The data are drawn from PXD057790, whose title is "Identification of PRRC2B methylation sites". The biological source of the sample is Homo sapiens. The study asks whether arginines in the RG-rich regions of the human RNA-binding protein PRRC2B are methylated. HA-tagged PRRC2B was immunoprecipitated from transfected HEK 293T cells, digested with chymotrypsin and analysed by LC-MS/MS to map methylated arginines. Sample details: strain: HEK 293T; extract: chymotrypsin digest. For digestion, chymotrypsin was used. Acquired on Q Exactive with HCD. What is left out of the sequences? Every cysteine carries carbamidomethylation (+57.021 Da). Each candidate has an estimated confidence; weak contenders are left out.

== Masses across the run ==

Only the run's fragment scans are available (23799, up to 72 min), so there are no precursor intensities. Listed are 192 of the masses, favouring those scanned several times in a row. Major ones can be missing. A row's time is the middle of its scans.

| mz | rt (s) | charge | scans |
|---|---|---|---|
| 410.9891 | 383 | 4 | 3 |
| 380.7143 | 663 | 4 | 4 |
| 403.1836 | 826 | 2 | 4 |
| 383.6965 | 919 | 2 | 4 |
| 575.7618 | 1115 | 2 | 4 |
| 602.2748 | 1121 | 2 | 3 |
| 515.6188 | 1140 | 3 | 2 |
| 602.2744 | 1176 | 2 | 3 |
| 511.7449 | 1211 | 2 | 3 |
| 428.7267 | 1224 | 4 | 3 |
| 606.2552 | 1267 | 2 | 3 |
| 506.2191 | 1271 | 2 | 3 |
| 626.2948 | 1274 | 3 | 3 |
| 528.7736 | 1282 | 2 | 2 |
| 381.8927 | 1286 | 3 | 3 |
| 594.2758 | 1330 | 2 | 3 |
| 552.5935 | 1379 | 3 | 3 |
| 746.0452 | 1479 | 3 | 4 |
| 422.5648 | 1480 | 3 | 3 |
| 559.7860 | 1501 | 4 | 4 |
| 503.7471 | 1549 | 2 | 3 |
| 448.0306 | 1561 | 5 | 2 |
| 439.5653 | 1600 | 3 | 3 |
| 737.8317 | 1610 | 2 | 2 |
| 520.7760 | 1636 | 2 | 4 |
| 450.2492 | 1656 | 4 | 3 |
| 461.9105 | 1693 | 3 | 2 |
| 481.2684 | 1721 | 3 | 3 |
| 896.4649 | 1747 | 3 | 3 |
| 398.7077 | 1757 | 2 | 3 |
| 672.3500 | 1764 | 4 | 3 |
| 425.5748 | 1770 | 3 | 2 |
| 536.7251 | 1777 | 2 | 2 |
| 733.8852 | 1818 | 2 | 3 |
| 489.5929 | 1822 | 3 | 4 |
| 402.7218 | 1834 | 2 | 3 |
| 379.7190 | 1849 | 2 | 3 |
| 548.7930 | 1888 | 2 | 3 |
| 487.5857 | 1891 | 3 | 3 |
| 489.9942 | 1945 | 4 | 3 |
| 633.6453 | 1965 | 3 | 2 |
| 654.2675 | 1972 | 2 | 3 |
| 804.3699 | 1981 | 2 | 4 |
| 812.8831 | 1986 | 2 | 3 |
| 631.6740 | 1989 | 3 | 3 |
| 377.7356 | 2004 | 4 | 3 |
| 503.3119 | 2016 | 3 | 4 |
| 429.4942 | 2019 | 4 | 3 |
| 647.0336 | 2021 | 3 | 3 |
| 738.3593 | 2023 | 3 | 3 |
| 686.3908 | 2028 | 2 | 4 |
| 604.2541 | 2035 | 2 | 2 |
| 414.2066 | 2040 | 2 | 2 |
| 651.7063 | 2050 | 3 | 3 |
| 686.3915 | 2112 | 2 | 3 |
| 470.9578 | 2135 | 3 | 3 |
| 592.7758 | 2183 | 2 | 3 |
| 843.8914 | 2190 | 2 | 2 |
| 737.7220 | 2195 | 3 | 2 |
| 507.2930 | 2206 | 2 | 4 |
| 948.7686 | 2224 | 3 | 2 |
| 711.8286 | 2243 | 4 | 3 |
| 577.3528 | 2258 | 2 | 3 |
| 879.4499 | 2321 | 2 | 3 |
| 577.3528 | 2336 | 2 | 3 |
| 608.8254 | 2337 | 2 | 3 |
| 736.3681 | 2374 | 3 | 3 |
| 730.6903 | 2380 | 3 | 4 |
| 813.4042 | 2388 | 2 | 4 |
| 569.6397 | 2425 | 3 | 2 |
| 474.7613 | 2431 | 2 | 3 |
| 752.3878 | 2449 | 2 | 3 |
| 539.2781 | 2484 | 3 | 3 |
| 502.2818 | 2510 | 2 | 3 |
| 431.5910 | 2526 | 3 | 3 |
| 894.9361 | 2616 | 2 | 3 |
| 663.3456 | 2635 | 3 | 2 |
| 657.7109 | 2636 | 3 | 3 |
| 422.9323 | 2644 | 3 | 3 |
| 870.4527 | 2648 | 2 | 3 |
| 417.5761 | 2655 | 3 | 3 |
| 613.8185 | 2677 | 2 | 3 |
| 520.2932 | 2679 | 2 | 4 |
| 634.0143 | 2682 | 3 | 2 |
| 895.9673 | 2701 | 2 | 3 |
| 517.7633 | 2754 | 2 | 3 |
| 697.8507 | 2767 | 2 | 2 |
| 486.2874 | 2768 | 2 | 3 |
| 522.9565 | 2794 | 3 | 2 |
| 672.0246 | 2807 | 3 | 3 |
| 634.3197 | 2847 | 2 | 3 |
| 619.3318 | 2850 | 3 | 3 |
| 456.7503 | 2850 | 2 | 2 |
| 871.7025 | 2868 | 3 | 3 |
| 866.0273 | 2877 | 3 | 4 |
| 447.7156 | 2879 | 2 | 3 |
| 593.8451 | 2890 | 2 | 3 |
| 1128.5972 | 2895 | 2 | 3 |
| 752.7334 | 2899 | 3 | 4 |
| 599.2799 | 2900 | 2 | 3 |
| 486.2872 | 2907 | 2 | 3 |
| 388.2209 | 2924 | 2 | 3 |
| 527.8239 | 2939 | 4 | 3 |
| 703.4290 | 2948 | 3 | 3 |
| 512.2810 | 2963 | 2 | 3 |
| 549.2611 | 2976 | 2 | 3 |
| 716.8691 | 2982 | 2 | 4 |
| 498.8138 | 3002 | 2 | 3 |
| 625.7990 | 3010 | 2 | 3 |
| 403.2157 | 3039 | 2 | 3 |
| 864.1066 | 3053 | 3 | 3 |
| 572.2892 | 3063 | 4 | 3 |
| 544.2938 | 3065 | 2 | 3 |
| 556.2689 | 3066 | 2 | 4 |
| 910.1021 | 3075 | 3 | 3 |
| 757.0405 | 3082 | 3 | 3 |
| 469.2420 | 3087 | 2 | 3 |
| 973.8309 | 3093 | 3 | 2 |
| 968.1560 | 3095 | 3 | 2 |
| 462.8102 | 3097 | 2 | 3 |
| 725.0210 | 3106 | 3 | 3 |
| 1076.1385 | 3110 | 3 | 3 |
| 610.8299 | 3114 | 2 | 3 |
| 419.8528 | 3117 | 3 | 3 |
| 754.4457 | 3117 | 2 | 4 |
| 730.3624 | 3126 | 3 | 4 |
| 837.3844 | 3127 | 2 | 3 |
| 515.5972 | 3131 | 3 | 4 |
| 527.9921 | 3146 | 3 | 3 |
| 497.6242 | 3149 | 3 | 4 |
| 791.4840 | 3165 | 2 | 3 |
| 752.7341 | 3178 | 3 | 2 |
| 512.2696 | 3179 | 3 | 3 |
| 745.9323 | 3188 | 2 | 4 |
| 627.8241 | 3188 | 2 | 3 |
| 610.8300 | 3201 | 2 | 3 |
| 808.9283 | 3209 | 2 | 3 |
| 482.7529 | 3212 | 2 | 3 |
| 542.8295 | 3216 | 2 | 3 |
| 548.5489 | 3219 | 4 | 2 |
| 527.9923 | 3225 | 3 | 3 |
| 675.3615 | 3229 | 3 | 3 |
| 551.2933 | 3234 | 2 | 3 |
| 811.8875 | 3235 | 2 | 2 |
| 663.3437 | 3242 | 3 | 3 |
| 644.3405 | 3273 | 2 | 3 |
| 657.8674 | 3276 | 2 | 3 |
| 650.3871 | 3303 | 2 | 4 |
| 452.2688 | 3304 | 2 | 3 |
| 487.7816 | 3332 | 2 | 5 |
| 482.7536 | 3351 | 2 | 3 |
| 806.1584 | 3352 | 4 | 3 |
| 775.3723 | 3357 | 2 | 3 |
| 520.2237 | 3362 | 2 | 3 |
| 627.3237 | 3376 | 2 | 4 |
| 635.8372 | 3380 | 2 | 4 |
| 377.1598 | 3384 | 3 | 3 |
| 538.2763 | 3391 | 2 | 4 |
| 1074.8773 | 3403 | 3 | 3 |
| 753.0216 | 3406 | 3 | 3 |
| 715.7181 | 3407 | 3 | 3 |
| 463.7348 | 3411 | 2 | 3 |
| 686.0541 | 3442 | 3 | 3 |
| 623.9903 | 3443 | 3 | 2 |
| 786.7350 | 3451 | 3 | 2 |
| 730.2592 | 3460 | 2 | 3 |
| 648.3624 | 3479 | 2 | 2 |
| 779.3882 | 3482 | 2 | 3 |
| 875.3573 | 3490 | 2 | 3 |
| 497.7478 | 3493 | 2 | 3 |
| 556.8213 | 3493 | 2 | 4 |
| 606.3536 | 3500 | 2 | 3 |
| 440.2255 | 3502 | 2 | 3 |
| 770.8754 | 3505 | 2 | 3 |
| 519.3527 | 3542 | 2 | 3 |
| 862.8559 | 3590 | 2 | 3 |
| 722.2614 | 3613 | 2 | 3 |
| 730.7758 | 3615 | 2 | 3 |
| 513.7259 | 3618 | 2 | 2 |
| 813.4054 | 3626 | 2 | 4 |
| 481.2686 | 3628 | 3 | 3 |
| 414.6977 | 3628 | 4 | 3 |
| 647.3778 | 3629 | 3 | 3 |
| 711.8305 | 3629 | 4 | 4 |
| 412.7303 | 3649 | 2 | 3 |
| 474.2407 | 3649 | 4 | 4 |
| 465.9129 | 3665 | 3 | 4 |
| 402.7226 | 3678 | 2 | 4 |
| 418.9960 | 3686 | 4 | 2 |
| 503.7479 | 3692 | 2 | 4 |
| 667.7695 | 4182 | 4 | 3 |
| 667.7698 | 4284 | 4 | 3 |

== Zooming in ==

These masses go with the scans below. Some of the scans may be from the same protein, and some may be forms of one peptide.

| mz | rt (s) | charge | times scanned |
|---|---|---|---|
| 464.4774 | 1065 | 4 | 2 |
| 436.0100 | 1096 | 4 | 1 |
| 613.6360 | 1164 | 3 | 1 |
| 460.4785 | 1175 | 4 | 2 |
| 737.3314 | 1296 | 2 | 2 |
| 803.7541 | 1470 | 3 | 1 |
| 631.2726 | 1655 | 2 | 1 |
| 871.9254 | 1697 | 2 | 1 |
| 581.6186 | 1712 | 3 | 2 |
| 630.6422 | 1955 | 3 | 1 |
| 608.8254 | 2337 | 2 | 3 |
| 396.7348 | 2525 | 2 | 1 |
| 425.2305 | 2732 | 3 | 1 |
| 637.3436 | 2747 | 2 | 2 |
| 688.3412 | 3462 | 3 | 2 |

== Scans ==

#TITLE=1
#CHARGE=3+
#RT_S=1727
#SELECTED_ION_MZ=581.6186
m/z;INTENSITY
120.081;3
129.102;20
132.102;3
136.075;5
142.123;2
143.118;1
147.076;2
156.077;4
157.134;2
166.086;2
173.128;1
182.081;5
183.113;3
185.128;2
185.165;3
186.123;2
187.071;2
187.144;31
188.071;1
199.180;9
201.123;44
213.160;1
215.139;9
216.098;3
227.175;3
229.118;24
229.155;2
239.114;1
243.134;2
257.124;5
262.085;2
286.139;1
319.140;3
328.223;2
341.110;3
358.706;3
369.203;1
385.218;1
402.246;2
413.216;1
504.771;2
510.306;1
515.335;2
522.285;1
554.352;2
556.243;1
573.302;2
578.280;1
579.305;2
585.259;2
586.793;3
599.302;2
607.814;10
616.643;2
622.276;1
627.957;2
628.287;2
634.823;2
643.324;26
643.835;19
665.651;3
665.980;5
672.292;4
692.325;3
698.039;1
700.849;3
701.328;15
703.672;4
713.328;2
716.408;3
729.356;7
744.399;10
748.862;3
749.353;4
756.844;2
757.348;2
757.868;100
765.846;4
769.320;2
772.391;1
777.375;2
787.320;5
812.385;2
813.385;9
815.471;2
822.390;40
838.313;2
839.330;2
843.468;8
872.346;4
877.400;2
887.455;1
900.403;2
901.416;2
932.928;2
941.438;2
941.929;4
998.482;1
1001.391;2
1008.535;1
Interpreted peaks:
132.102	y1+
187.071	int(EG)
201.123	a2+
229.118	b2+
286.139	b3+
385.218	y3-NH3+
402.246	y3+
515.335	y4+
522.285	y8++
579.305	y9++
599.302	y10-NH3++
607.814	y10++
634.823	y11-NH3++
700.849	y12++
729.356	y13++
748.862	y14-H2O++
749.353	y14-NH3++
757.868	y14++
813.385	y15-H2O++
822.390	y15++
887.455	y7+
Best candidate: VEGGDAGNREDQINRL [99%]
Protein: Large ribosomal subunit protein uL30 (RPL7, P18124)

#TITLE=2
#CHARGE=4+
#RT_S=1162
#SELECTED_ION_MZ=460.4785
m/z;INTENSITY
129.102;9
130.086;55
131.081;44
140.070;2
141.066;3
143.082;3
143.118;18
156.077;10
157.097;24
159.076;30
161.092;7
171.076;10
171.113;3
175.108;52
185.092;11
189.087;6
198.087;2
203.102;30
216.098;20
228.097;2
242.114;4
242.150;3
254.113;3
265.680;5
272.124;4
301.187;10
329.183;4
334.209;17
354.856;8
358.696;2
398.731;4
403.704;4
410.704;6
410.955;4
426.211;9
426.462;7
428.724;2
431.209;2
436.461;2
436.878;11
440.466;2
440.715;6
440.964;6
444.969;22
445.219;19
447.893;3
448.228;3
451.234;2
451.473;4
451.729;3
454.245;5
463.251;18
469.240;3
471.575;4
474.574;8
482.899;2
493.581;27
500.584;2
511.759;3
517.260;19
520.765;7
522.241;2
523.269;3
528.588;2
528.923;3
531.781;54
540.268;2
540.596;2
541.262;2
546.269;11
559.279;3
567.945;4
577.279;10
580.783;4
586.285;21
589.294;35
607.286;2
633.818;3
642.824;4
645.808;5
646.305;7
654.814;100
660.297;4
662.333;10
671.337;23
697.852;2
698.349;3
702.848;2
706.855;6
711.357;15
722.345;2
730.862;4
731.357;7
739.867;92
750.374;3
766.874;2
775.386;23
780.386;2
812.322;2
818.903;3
Interpreted peaks:
131.081	int(SA-CO)
141.066	int(SA-H2O)
143.118	int(GI-CO)
156.077	y1+
159.076	int(SA)
161.092	int(TS-CO)
171.076	int(TS-H2O)
171.113	int(GI)
175.108	a2+
185.092	b2-H2O+
189.087	int(TS)
198.087	int(SAG-H2O)
203.102	b2+
216.098	int(SAG)
242.150	int(AGI)
272.124	b3-H2O+
329.183	int(SAGI)
334.209	y5++
354.856	y8+++
398.731	y6++
436.878	y10+++
454.245	y7-H2O++
463.251	y7++
474.574	y11+++
493.581	y12+++
517.260	y13+++
523.269	y8-NH3++
531.781	y8++
546.269	y14+++
580.783	y9-NH3++
589.294	y9++
645.808	y10-H2O++
646.305	y10-NH3++
654.814	y10++
702.848	y11-NH3++
711.357	y11++
730.862	y12-H2O++
731.357	y12-NH3++
739.867	y12++
766.874	y13-NH3++
775.386	y13++
818.903	y14++
Best candidate: TTSAGIMDHEEARRKH [99%]
Protein: Small ribosomal subunit protein uS8 (RPS15A, P62244)

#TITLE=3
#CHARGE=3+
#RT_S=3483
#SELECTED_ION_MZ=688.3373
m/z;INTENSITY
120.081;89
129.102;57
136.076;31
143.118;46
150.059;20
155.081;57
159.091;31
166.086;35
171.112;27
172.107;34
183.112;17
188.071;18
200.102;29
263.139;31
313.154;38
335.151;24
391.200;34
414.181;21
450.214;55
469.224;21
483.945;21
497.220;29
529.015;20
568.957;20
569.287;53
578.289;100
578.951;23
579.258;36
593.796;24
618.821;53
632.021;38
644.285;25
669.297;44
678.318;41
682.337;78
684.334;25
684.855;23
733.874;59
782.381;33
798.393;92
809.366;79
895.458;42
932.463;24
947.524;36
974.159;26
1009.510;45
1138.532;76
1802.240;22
Interpreted peaks:
120.081	imm. F
166.086	y1+
172.107	a2+
200.102	b2+
313.154	y2+
335.151	b6-NH3++
391.200	b7-H2O++
450.214	y3+
497.220	int(MVEH)
569.287	b10-H2O++
578.289	b10++
579.258	y4+
618.821	b11-H2O++
669.297	b6-NH3+
678.318	y5+
682.337	prec-H2O+++
684.334	b12-H2O++
733.874	b13-H2O++
782.381	b7-NH3+
798.393	b14-H2O++
809.366	y6+
895.458	b8-NH3+
932.463	y15++
1009.510	b9-NH3+
1138.532	b10-NH3+
Best candidate: QADSQRLLNEVMVEHFF [99%]
Protein: E3 ubiquitin-protein transferase RMND5A (RMND5A, Q9H871)

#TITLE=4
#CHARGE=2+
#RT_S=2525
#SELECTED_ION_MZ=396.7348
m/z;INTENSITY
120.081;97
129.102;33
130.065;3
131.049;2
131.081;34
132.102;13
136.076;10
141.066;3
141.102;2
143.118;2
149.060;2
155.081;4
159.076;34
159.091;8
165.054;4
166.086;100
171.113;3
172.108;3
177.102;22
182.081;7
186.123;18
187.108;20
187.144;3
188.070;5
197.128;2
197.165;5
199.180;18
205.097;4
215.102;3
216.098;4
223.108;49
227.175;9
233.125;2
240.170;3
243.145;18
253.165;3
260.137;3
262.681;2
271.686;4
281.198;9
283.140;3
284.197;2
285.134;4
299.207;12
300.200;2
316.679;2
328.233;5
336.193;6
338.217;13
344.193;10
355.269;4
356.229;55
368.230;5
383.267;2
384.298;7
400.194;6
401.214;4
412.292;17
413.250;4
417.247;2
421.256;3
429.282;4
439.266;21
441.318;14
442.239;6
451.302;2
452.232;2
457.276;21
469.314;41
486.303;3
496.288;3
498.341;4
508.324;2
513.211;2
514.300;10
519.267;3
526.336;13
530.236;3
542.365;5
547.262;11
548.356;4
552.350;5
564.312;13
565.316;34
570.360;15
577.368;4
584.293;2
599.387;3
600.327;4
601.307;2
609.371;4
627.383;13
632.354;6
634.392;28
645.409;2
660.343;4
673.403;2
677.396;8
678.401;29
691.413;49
Interpreted peaks:
120.081	imm. F
131.081	a2+
141.066	b2-H2O+
143.118	int(LG-CO)
159.076	b2+
166.086	y1+
171.113	int(LG)
186.123	int(GK)
199.180	int(IL-CO)
205.097	y2-H2O+
216.098	b3+
223.108	y2+
227.175	int(IL)
243.145	int(GGK)
284.197	int(ILG)
299.207	int(GKI)
336.193	y3+
344.193	b4+
355.269	int(KIL)
356.229	int(GGKI)
412.292	int(GKIL)
429.282	a5+
439.266	b5-H2O+
457.276	b5+
542.365	a6+
552.350	b6-H2O+
570.360	b6+
577.368	y5+
599.387	a7+
609.371	b7-H2O+
627.383	b7+
634.392	y6+
691.413	y7+
Best candidate: TGGKILGF [99%]
Protein: Small ribosomal subunit protein uS8 (RPS15A, P62244)

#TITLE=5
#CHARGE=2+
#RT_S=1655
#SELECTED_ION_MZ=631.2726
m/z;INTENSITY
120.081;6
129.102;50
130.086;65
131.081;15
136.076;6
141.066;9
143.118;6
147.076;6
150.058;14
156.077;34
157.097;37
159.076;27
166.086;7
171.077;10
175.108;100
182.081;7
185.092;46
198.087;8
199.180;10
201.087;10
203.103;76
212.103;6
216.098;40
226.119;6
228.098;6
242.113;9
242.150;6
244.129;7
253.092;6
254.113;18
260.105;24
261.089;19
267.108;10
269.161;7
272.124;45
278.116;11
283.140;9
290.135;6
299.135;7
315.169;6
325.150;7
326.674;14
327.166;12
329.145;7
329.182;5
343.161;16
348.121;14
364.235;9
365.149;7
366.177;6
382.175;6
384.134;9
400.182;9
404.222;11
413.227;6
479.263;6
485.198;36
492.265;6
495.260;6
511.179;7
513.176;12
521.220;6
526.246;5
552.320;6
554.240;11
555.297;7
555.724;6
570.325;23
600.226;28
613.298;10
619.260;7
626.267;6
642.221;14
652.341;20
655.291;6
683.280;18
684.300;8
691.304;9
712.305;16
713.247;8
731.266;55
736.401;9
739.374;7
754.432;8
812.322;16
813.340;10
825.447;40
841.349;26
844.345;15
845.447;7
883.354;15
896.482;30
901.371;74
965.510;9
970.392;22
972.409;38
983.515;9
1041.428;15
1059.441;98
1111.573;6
Interpreted peaks:
131.081	int(SA-CO)
141.066	int(SA-H2O)
159.076	int(SA)
175.108	a2+
185.092	b2-H2O+
198.087	int(SAG-H2O)
201.087	y2-H2O+
203.103	b2+
216.098	int(SAG)
242.150	int(AGI)
253.092	int(DH)
267.108	int(HE)
272.124	b3-H2O+
290.135	b3+
329.182	int(SAGI)
343.161	b4-H2O+
384.134	int(MDH)
400.182	b5-H2O+
485.198	y4+
511.179	int(DHEE)
513.176	int(MDHE)
521.220	y10-H2O++
600.226	y5+
731.266	y6+
844.345	y7+
883.354	y8-H2O+
901.371	y8+
972.409	y9+
1041.428	y10-H2O+
1059.441	y10+
Best candidate: TTSAGIMDHEEA [99%]
Protein: Small ribosomal subunit protein uS8 (RPS15A, P62244)

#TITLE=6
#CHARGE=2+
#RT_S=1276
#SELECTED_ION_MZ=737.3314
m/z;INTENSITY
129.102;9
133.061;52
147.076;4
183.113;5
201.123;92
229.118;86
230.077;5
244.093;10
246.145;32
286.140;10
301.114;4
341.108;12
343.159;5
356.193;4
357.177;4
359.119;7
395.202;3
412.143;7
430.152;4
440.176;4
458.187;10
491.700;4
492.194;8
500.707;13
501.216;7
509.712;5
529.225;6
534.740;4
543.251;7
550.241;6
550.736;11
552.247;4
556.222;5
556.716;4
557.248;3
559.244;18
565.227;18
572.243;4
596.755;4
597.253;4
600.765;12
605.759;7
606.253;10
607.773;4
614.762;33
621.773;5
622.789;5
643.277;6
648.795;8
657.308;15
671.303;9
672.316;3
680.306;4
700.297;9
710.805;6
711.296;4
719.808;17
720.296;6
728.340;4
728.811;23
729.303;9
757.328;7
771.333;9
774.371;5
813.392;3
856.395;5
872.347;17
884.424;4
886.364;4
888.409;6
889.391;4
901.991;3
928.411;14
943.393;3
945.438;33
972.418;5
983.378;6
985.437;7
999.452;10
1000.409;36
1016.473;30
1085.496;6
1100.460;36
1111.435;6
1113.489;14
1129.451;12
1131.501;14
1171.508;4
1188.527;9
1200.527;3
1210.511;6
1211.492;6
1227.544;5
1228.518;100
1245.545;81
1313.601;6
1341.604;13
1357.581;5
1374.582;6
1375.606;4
Against scan 1, this peptide measures about 269.19 Da lighter. Shared peaks include scan 1's b2+ and b3+. Moved by the same mass: that scan's y3+ to 133.061 (y1+ here), y4+ to 246.145 (y2+ here).
Interpreted peaks:
133.061	y1+
201.123	a2+
229.118	b2+
230.077	int(GGD)
244.093	int(DQ)
246.145	y2+
286.140	b3+
301.114	int(GGDA)
343.159	b4+
356.193	y3-H2O+
357.177	y3-NH3+
359.119	int(EGGD)
440.176	b5-H2O+
458.187	b5+
529.225	b6+
550.736	b11++
557.248	y10-H2O++
605.759	b12-H2O++
606.253	b12-NH3++
614.762	b12++
671.303	b13++
700.297	b8+
728.811	prec-NH3++
774.371	y6+
856.395	b9+
888.409	y7+
928.411	y8-NH3+
945.438	y8+
985.437	b10+
999.452	y9-NH3+
1016.473	y9+
1100.460	b11+
1113.489	y10-H2O+
1131.501	y10+
1171.508	y11-NH3+
1188.527	y11+
1200.527	a12+
1210.511	b12-H2O+
1211.492	b12-NH3+
1227.544	y12-H2O+
1228.518	b12+
1245.545	y12+
1313.601	a13+
1341.604	b13+
1374.582	y13+
Best candidate: VEGGDAGNREDQIN [99%]
Protein: Large ribosomal subunit protein uL30 (RPL7, P18124)

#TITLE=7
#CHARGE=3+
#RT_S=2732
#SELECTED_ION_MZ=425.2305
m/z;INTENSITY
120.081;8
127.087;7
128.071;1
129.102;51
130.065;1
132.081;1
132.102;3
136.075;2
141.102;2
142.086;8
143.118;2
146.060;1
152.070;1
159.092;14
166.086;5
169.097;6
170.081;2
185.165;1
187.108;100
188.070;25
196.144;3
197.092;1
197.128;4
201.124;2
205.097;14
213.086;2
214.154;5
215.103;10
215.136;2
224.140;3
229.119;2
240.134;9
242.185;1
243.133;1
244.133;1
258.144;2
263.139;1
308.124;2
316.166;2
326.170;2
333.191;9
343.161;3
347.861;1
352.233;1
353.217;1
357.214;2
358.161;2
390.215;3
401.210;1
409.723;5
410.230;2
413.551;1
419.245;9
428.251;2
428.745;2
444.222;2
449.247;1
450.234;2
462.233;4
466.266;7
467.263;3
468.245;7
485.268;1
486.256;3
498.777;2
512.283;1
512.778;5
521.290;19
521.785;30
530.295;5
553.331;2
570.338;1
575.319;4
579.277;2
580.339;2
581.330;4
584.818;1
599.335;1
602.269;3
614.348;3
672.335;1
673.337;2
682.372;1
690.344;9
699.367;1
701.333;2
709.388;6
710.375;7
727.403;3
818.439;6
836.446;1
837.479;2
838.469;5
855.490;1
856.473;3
Interpreted peaks:
159.092	imm. W
187.108	a2+
197.092	b2-H2O+
201.124	int(DL-CO)
205.097	y1+
215.103	b2+
229.119	int(DL)
240.134	int(EK-H2O)
242.185	int(LK)
243.133	int(LE)
258.144	int(EK)
316.166	y2-NH3+
333.191	y2+
343.161	b3+
357.214	int(LKD)
358.161	int(DLE)
401.210	y6-NH3++
409.723	y6++
444.222	y3-H2O+
462.233	y3+
466.266	y7++
485.268	int(QLKD)
486.256	int(KDLE)
521.290	y8-H2O++
521.785	y8-NH3++
530.295	y8++
575.319	y4+
672.335	y5-H2O+
690.344	y5+
699.367	b6+
818.439	y6+
Best candidate: DVQLKDLEKW [99%]
Protein: Small ribosomal subunit protein uS8 (RPS15A, P62244)

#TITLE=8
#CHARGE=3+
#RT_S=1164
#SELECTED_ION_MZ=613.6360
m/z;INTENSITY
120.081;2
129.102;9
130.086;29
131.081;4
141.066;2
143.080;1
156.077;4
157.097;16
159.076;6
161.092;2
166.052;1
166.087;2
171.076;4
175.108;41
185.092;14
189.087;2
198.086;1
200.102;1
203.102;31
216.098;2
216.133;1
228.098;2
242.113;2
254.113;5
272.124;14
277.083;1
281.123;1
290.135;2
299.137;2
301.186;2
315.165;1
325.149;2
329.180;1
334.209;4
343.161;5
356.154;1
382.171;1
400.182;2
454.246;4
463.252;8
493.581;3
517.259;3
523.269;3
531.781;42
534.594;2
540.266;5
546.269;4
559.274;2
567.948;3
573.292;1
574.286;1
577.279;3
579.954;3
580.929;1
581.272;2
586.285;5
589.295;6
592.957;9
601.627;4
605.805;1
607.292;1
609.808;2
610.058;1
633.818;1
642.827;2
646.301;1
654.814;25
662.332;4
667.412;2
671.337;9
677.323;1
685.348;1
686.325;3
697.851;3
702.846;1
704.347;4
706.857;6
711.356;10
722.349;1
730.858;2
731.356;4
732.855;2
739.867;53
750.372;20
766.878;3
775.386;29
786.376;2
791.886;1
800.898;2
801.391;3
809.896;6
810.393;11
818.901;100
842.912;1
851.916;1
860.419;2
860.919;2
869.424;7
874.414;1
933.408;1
Same neutral mass as scan 2, in a different charge state and at about the same time. Shared peaks include scan 2's y9++, y10++, y11++, y12++, y13++, y13+++, y14++ and y14+++.
Interpreted peaks:
131.081	int(SA-CO)
141.066	int(SA-H2O)
156.077	y1+
159.076	int(SA)
161.092	int(TS-CO)
171.076	int(TS-H2O)
175.108	a2+
185.092	b2-H2O+
189.087	int(TS)
198.086	int(SAG-H2O)
203.102	b2+
216.098	int(SAG)
272.124	b3-H2O+
290.135	b3+
329.180	int(SAGI)
334.209	y5++
343.161	b4-H2O+
400.182	b5-H2O+
454.246	y7-H2O++
463.252	y7++
517.259	y13+++
523.269	y8-NH3++
531.781	y8++
546.269	y14+++
579.954	y15+++
589.295	y9++
646.301	y10-NH3++
654.814	y10++
667.412	y5+
702.846	y11-NH3++
711.356	y11++
730.858	y12-H2O++
731.356	y12-NH3++
739.867	y12++
766.878	y13-NH3++
775.386	y13++
809.896	y14-H2O++
810.393	y14-NH3++
818.901	y14++
860.419	y15-H2O++
860.919	y15-NH3++
869.424	y15++
Best candidate: TTSAGIMDHEEARRKH [99%]
Protein: Small ribosomal subunit protein uS8 (RPS15A, P62244)

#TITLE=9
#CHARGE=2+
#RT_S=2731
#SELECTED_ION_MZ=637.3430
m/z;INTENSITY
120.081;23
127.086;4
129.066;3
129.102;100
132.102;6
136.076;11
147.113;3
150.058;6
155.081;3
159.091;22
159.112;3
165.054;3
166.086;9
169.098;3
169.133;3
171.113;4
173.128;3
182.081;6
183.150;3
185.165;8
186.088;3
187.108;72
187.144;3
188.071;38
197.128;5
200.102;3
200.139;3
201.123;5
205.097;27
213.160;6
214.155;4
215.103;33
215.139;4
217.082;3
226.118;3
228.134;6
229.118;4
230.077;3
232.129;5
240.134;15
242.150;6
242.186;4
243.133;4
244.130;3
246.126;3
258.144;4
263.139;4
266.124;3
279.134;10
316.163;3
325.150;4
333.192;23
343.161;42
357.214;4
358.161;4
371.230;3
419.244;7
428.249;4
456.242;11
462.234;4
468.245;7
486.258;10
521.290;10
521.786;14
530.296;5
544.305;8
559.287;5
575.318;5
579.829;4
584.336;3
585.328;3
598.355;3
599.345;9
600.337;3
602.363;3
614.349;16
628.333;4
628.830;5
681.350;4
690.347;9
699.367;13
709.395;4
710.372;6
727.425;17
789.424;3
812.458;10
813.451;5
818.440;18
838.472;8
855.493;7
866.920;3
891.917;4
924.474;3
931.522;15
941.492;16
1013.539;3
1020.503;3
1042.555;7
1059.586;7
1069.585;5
The same neutral mass as scan 7, in a different charge state and at about the same time. Recurring here: that scan's b6+, y1+, y2+, y3+, y4+, y5+, y6+ and y8++.
Interpreted peaks:
159.091	imm. W
187.108	a2+
200.139	int(VQ-CO)
201.123	int(DL-CO)
205.097	y1+
214.155	int(QL-CO)
215.103	b2+
215.139	int(LE-CO)
228.134	int(VQ)
229.118	int(DL)
240.134	int(EK-H2O)
242.150	int(QL)
242.186	int(LK)
243.133	int(LE)
244.130	int(KD)
258.144	int(EK)
316.163	y2-NH3+
325.150	b3-H2O+
333.192	y2+
343.161	b3+
357.214	int(LKD)
358.161	int(DLE)
371.230	int(LEK)
428.249	a4+
456.242	b4+
462.234	y3+
486.258	int(KDLE)
521.290	y8-H2O++
521.786	y8-NH3++
530.296	y8++
575.318	y4+
579.829	y9++
584.336	b5+
628.333	prec-H2O++
628.830	prec-NH3++
681.350	b6-H2O+
690.347	y5+
699.367	b6+
812.458	b7+
818.440	y6+
924.474	b8-NH3+
931.522	y7+
941.492	b8+
1042.555	y8-NH3+
1059.586	y8+
1069.585	b9+
Best candidate: DVQLKDLEKW [99%]
Protein: Small ribosomal subunit protein uS8 (RPS15A, P62244)

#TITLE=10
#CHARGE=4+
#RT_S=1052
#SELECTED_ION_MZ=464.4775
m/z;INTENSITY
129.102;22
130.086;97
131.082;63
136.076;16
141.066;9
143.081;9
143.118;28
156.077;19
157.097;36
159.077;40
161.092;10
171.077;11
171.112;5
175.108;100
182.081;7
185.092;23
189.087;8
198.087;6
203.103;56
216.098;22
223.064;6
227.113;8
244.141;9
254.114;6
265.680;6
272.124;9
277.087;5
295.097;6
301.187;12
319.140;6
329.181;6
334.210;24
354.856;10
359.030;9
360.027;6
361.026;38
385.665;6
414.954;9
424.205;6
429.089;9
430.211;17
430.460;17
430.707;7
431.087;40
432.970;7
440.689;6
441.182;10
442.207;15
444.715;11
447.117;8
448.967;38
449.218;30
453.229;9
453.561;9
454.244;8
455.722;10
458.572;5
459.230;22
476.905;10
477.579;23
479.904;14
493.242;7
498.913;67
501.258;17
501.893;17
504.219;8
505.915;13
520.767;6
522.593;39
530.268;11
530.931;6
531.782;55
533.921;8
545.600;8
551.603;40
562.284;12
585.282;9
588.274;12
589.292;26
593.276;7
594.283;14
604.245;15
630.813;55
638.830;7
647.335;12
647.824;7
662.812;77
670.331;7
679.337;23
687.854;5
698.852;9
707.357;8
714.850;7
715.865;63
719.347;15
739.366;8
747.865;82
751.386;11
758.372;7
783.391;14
Compared with scan 8, the neutral mass is about 15.99 Da heavier. Shared peaks include scan 8's b2+, y1+, y5++, y8++ and y9++. Shifted by that mass, divided by the ion's charge: scan 8's y10++ to 662.812, y11++ to 719.347, y12++ to 747.865, y13++ to 783.391, y13+++ to 522.593.
Interpreted peaks:
156.077	y1+
175.108	a2+
185.092	b2-H2O+
198.087	int(SAG-H2O)
203.103	b2+
216.098	int(SAG)
272.124	b3-H2O+
329.181	int(SAGI)
334.210	y5++
354.856	y8+++
442.207	y10+++
454.244	y7-H2O++
479.904	y11+++
498.913	y12+++
522.593	y13+++
531.782	y8++
551.603	y14+++
585.282	y15+++
589.292	y9++
630.813	y10-CH4SO++
662.812	y10++
715.865	y12-CH4SO++
719.347	y11++
747.865	y12++
751.386	y13-CH4SO++
783.391	y13++
Best candidate: TTSAGIM(+15.99)DHEEARRKH [99%]
Protein: Small ribosomal subunit protein uS8 (RPS15A, P62244)

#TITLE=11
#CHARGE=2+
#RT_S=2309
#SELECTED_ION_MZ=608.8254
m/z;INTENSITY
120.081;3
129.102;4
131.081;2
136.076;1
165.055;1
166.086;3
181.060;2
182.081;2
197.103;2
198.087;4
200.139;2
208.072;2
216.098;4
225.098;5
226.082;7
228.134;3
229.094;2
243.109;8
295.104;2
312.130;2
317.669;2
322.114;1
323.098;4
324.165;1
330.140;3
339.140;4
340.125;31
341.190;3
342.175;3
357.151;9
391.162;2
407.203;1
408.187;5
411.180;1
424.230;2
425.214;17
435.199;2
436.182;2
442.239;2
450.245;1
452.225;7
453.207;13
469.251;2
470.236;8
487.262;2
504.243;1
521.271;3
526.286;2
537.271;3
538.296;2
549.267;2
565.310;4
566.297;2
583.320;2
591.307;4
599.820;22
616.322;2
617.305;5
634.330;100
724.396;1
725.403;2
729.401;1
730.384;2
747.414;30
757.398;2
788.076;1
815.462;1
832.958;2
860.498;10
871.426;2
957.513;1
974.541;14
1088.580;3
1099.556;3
Interpreted peaks:
120.081	imm. F
166.086	y1+
200.139	int(NL-CO)
225.098	b2-H2O+
226.082	b2-NH3+
228.134	int(NL)
229.094	int(NN)
243.109	b2+
317.669	y5++
339.140	b3-H2O+
340.125	b3-NH3+
342.175	int(NNL)
357.151	b3+
442.239	a4+
450.245	y3+
452.225	b4-H2O+
453.207	b4-NH3+
469.251	int(PSRQ)
470.236	b4+
526.286	b9++
565.310	b5-H2O+
566.297	b5-NH3+
583.320	b5+
599.820	prec-H2O++
616.322	y5-H2O+
617.305	y5-NH3+
634.330	y5+
729.401	y6-H2O+
730.384	y6-NH3+
747.414	y6+
860.498	y7+
957.513	y8-NH3+
974.541	y8+
1088.580	y9+
Best candidate: QNNLLPSRQF [99%]
Protein: Small ribosomal subunit protein uS8 (RPS15A, P62244)

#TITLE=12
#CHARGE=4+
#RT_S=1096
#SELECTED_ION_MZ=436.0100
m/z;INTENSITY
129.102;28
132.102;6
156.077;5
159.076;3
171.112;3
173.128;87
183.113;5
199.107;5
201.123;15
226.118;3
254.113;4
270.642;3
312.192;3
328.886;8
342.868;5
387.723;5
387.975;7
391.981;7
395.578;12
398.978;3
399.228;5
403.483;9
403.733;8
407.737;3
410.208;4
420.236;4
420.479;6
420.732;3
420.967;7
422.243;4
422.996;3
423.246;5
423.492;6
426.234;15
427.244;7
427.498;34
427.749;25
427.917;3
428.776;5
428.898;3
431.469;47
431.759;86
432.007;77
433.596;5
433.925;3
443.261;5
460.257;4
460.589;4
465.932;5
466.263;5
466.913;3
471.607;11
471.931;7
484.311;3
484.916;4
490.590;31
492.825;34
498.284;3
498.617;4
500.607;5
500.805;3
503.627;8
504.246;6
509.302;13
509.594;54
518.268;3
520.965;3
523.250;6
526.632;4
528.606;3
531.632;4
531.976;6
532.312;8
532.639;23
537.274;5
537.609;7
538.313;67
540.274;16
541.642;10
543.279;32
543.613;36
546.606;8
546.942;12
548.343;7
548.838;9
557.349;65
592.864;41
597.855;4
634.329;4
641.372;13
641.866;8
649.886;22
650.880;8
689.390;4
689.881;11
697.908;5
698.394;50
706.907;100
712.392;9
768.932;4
Interpreted peaks:
132.102	y1+
173.128	int(SI-CO)
183.113	int(SI-H2O)
199.107	b2-NH3+
201.123	int(SI)
270.642	b5-NH3++
312.192	b3-NH3+
328.886	y8+++
395.578	y10+++
426.234	b4-NH3+
428.776	y7++
433.596	y11+++
443.261	b4+
471.607	y12+++
484.311	y8-NH3++
492.825	y8++
509.302	y13+++
538.313	y14+++
540.274	b5-NH3+
548.343	y9-H2O++
548.838	y9-NH3++
557.349	y9++
592.864	y10++
641.372	y11-NH3++
649.886	y11++
697.908	y12-H2O++
698.394	y12-NH3++
706.907	y12++
Best candidate: KSINNAEKRGKRQVL [99%]
Protein: Small ribosomal subunit protein uS8 (RPS15A, P62244)

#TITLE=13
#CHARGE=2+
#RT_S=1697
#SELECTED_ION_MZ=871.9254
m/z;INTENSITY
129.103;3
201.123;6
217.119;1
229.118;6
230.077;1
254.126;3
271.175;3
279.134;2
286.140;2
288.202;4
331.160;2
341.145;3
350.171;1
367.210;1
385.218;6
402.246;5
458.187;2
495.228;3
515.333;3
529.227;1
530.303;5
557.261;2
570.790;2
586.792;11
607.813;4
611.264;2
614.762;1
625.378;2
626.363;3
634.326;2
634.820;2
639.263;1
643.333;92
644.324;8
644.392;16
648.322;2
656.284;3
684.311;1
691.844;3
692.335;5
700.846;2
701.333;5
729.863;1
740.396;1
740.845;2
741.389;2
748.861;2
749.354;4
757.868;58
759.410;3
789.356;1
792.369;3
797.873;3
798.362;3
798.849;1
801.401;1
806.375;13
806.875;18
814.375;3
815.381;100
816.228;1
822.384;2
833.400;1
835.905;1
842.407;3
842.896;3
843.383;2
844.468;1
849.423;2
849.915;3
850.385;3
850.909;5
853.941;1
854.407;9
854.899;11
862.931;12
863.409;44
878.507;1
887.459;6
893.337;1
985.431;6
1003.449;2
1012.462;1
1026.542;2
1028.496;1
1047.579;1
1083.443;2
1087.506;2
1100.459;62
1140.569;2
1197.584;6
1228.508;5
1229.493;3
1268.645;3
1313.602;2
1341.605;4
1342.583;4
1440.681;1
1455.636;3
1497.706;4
Same neutral mass as scan 1, at another charge and at about the same time. The peaks in common include scan 1's b3+, y3+, y4+, y7+, y10++, y12++, y14++ and y15++.
Interpreted peaks:
201.123	a2+
229.118	b2+
230.077	int(GGD)
271.175	y2-NH3+
286.140	b3+
288.202	y2+
385.218	y3-NH3+
402.246	y3+
458.187	b5+
515.333	y4+
529.227	b6+
570.790	y9-NH3++
607.813	y10++
614.762	b12++
626.363	y5-NH3+
634.326	y11-H2O++
634.820	y11-NH3++
643.333	y11++
691.844	y12-H2O++
692.335	y12-NH3++
700.846	y12++
740.396	y6-H2O+
741.389	y6-NH3+
748.861	y14-H2O++
749.354	y14-NH3++
757.868	y14++
806.375	b15++
806.875	b15++ M+1
822.384	y15++
863.409	prec-NH3++
887.459	y7+
985.431	b10+
1026.542	y8-NH3+
1083.443	b11-NH3+
1100.459	b11+
1140.569	y9-NH3+
1197.584	y10-NH3+
1228.508	b12+
1268.645	y11-NH3+
1313.602	a13+
1341.605	b13+
1440.681	y13-NH3+
1455.636	b14+
1497.706	y14-NH3+
Best candidate: VEGGDAGNREDQINRL [99%]
Protein: Large ribosomal subunit protein uL30 (RPL7, P18124)

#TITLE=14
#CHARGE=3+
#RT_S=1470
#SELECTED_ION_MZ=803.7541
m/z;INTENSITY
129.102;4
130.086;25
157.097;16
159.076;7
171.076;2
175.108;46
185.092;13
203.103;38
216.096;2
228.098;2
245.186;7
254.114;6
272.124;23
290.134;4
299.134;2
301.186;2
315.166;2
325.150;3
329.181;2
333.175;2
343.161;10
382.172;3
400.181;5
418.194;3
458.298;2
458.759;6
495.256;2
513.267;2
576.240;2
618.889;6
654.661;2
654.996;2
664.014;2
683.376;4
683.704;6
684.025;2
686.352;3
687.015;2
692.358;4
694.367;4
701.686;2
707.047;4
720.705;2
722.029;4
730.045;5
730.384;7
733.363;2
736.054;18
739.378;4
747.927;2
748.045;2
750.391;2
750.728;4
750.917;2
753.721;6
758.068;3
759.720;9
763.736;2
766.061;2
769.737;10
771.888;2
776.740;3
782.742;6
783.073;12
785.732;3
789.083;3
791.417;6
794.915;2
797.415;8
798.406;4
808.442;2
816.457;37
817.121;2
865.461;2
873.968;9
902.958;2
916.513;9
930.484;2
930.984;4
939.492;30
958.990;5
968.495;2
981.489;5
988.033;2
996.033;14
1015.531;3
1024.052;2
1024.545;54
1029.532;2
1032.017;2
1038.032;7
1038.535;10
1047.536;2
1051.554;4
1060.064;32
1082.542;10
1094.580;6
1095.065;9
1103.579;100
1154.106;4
Interpreted peaks:
159.076	int(SA)
175.108	a2+
185.092	b2-H2O+
203.103	b2+
216.096	int(SAG)
245.186	y2+
272.124	b3-H2O+
290.134	b3+
329.181	int(SAGI)
343.161	b4-H2O+
400.181	b5-H2O+
418.194	b5+
513.267	b6-H2O+
618.889	y11++
707.047	y19+++
736.054	y20+++
747.927	y13++
769.737	y21+++
797.415	prec-H2O+++
816.457	y14++
865.461	y15-NH3++
873.968	y15++
930.484	y16-H2O++
930.984	y16-NH3++
939.492	y16++
996.033	y17++
1015.531	y18-H2O++
1024.545	y18++
1051.554	y19-NH3++
1060.064	y19++
1082.542	b20++
1094.580	y20-H2O++
1095.065	y20-NH3++
1103.579	y20++
1154.106	y21++
Best candidate: TTSAGIMDHEEARRKHTGGKIL with an M+1 precursor [99%]
Protein: Small ribosomal subunit protein uS8 (RPS15A, P62244)

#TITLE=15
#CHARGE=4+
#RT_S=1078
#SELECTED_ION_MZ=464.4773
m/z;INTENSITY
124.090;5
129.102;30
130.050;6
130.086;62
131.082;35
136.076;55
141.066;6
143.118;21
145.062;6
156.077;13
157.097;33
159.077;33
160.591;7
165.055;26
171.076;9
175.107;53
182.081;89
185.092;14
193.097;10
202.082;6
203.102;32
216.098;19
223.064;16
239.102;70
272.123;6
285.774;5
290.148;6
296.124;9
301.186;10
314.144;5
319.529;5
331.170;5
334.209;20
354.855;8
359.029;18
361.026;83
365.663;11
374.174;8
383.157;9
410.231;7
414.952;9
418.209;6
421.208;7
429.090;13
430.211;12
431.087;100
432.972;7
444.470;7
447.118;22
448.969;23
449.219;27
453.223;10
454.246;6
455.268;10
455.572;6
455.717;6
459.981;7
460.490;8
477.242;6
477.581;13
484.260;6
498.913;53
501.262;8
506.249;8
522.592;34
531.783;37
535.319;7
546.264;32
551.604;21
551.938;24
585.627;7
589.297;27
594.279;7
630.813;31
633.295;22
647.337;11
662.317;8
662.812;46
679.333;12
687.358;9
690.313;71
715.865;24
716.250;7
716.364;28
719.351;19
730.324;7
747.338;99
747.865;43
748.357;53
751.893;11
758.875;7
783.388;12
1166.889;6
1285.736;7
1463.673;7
The same precursor as scan 10 and at about the same time. Recurring here: that scan's y9++, y10++, y11++, y12++, y12+++, y13++, y13+++ and y14+++.
Interpreted peaks:
156.077	y1+
175.107	a2+
185.092	b2-H2O+
203.102	b2+
216.098	int(SAG)
272.123	b3-H2O+
334.209	y5++
354.855	y8+++
454.246	y7-H2O++
459.981	prec-H2O++++
498.913	y12+++
522.592	y13+++
531.783	y8++
551.604	y14+++
551.938	y14+++ M+1
589.297	y9++
630.813	y10-CH4SO++
662.812	y10++
687.358	y11-CH4SO++
715.865	y12-CH4SO++
716.364	y12-CH4SO++ M+1
719.351	y11++
747.865	y12++
783.388	y13++
Best candidate: TTSAGIM(+15.99)DHEEARRKH [99%]
Protein: Small ribosomal subunit protein uS8 (RPS15A, P62244)

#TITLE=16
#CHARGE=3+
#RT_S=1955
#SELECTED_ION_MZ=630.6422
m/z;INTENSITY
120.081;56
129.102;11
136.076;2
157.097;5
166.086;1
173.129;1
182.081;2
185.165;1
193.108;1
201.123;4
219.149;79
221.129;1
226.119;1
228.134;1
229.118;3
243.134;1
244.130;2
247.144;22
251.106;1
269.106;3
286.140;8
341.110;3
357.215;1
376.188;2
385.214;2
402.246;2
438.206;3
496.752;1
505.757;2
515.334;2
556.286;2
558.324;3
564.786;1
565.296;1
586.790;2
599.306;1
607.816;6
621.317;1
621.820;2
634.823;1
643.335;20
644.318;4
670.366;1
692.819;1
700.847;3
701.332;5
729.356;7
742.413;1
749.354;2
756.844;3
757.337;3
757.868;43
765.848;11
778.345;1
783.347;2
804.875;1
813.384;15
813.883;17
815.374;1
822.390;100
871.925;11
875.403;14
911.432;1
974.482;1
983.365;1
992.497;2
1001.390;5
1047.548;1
Against scan 13, this peptide measures about 147.07 Da heavier. The peaks in common include that scan's y3+, y4+, y10++, y11++, y12++, y14++ and y15++. Shifted by that mass: scan 13's b2+ to 376.188 (b3+ here).
Interpreted peaks:
120.081	imm. F
201.123	int(VE-CO)
219.149	a2+
228.134	int(IN)
229.118	int(VE)
247.144	b2+
286.140	int(VEG)
376.188	b3+
402.246	y3+
515.334	y4+
599.306	y10-NH3++
607.816	y10++
634.823	y11-NH3++
643.335	y11++
700.847	y12++
729.356	y13++
749.354	y14-NH3++
757.868	y14++
813.384	y15-H2O++
813.883	y15-NH3++
822.390	y15++
871.925	y16++
Best candidate: FVEGGDAGNREDQINRL [99%]
Protein: Large ribosomal subunit protein uL30 (RPL7, P18124)

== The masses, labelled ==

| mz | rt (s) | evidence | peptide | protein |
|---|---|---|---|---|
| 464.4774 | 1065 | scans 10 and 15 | TTSAGIM(+15.99)DHEEARRKH | RPS15A |
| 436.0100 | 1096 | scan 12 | KSINNAEKRGKRQVL | RPS15A |
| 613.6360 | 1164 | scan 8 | TTSAGIMDHEEARRKH | RPS15A |
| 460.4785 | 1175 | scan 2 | TTSAGIMDHEEARRKH | RPS15A |
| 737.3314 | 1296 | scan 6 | VEGGDAGNREDQIN | RPL7 |
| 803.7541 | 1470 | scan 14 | TTSAGIMDHEEARRKHTGGKIL with an M+1 precursor | RPS15A |
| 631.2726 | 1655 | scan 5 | TTSAGIMDHEEA | RPS15A |
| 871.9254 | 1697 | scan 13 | VEGGDAGNREDQINRL | RPL7 |
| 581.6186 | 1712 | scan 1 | VEGGDAGNREDQINRL | RPL7 |
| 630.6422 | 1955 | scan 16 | FVEGGDAGNREDQINRL | RPL7 |
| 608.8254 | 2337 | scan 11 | QNNLLPSRQF | RPS15A |
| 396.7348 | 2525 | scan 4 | TGGKILGF | RPS15A |
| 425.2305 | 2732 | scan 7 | DVQLKDLEKW | RPS15A |
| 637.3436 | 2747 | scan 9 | DVQLKDLEKW | RPS15A |
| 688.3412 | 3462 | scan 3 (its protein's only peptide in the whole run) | QADSQRLLNEVMVEHFF | RMND5A (rests on one peptide) |

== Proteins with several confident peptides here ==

- Scans 1, 6, 13 and 16: 3 peptides of Large ribosomal subunit protein uL30 (RPL7, P18124). These scans cover residues 227-243 of its 248 residues.
- Scans 2, 4, 5, 7, 8, 9, 10, 11, 12, 14 and 15: 7 peptides of Small ribosomal subunit protein uS8 (RPS15A, P62244). These scans cover residues 12-26, 80-99 and 105-128 of its 130 residues.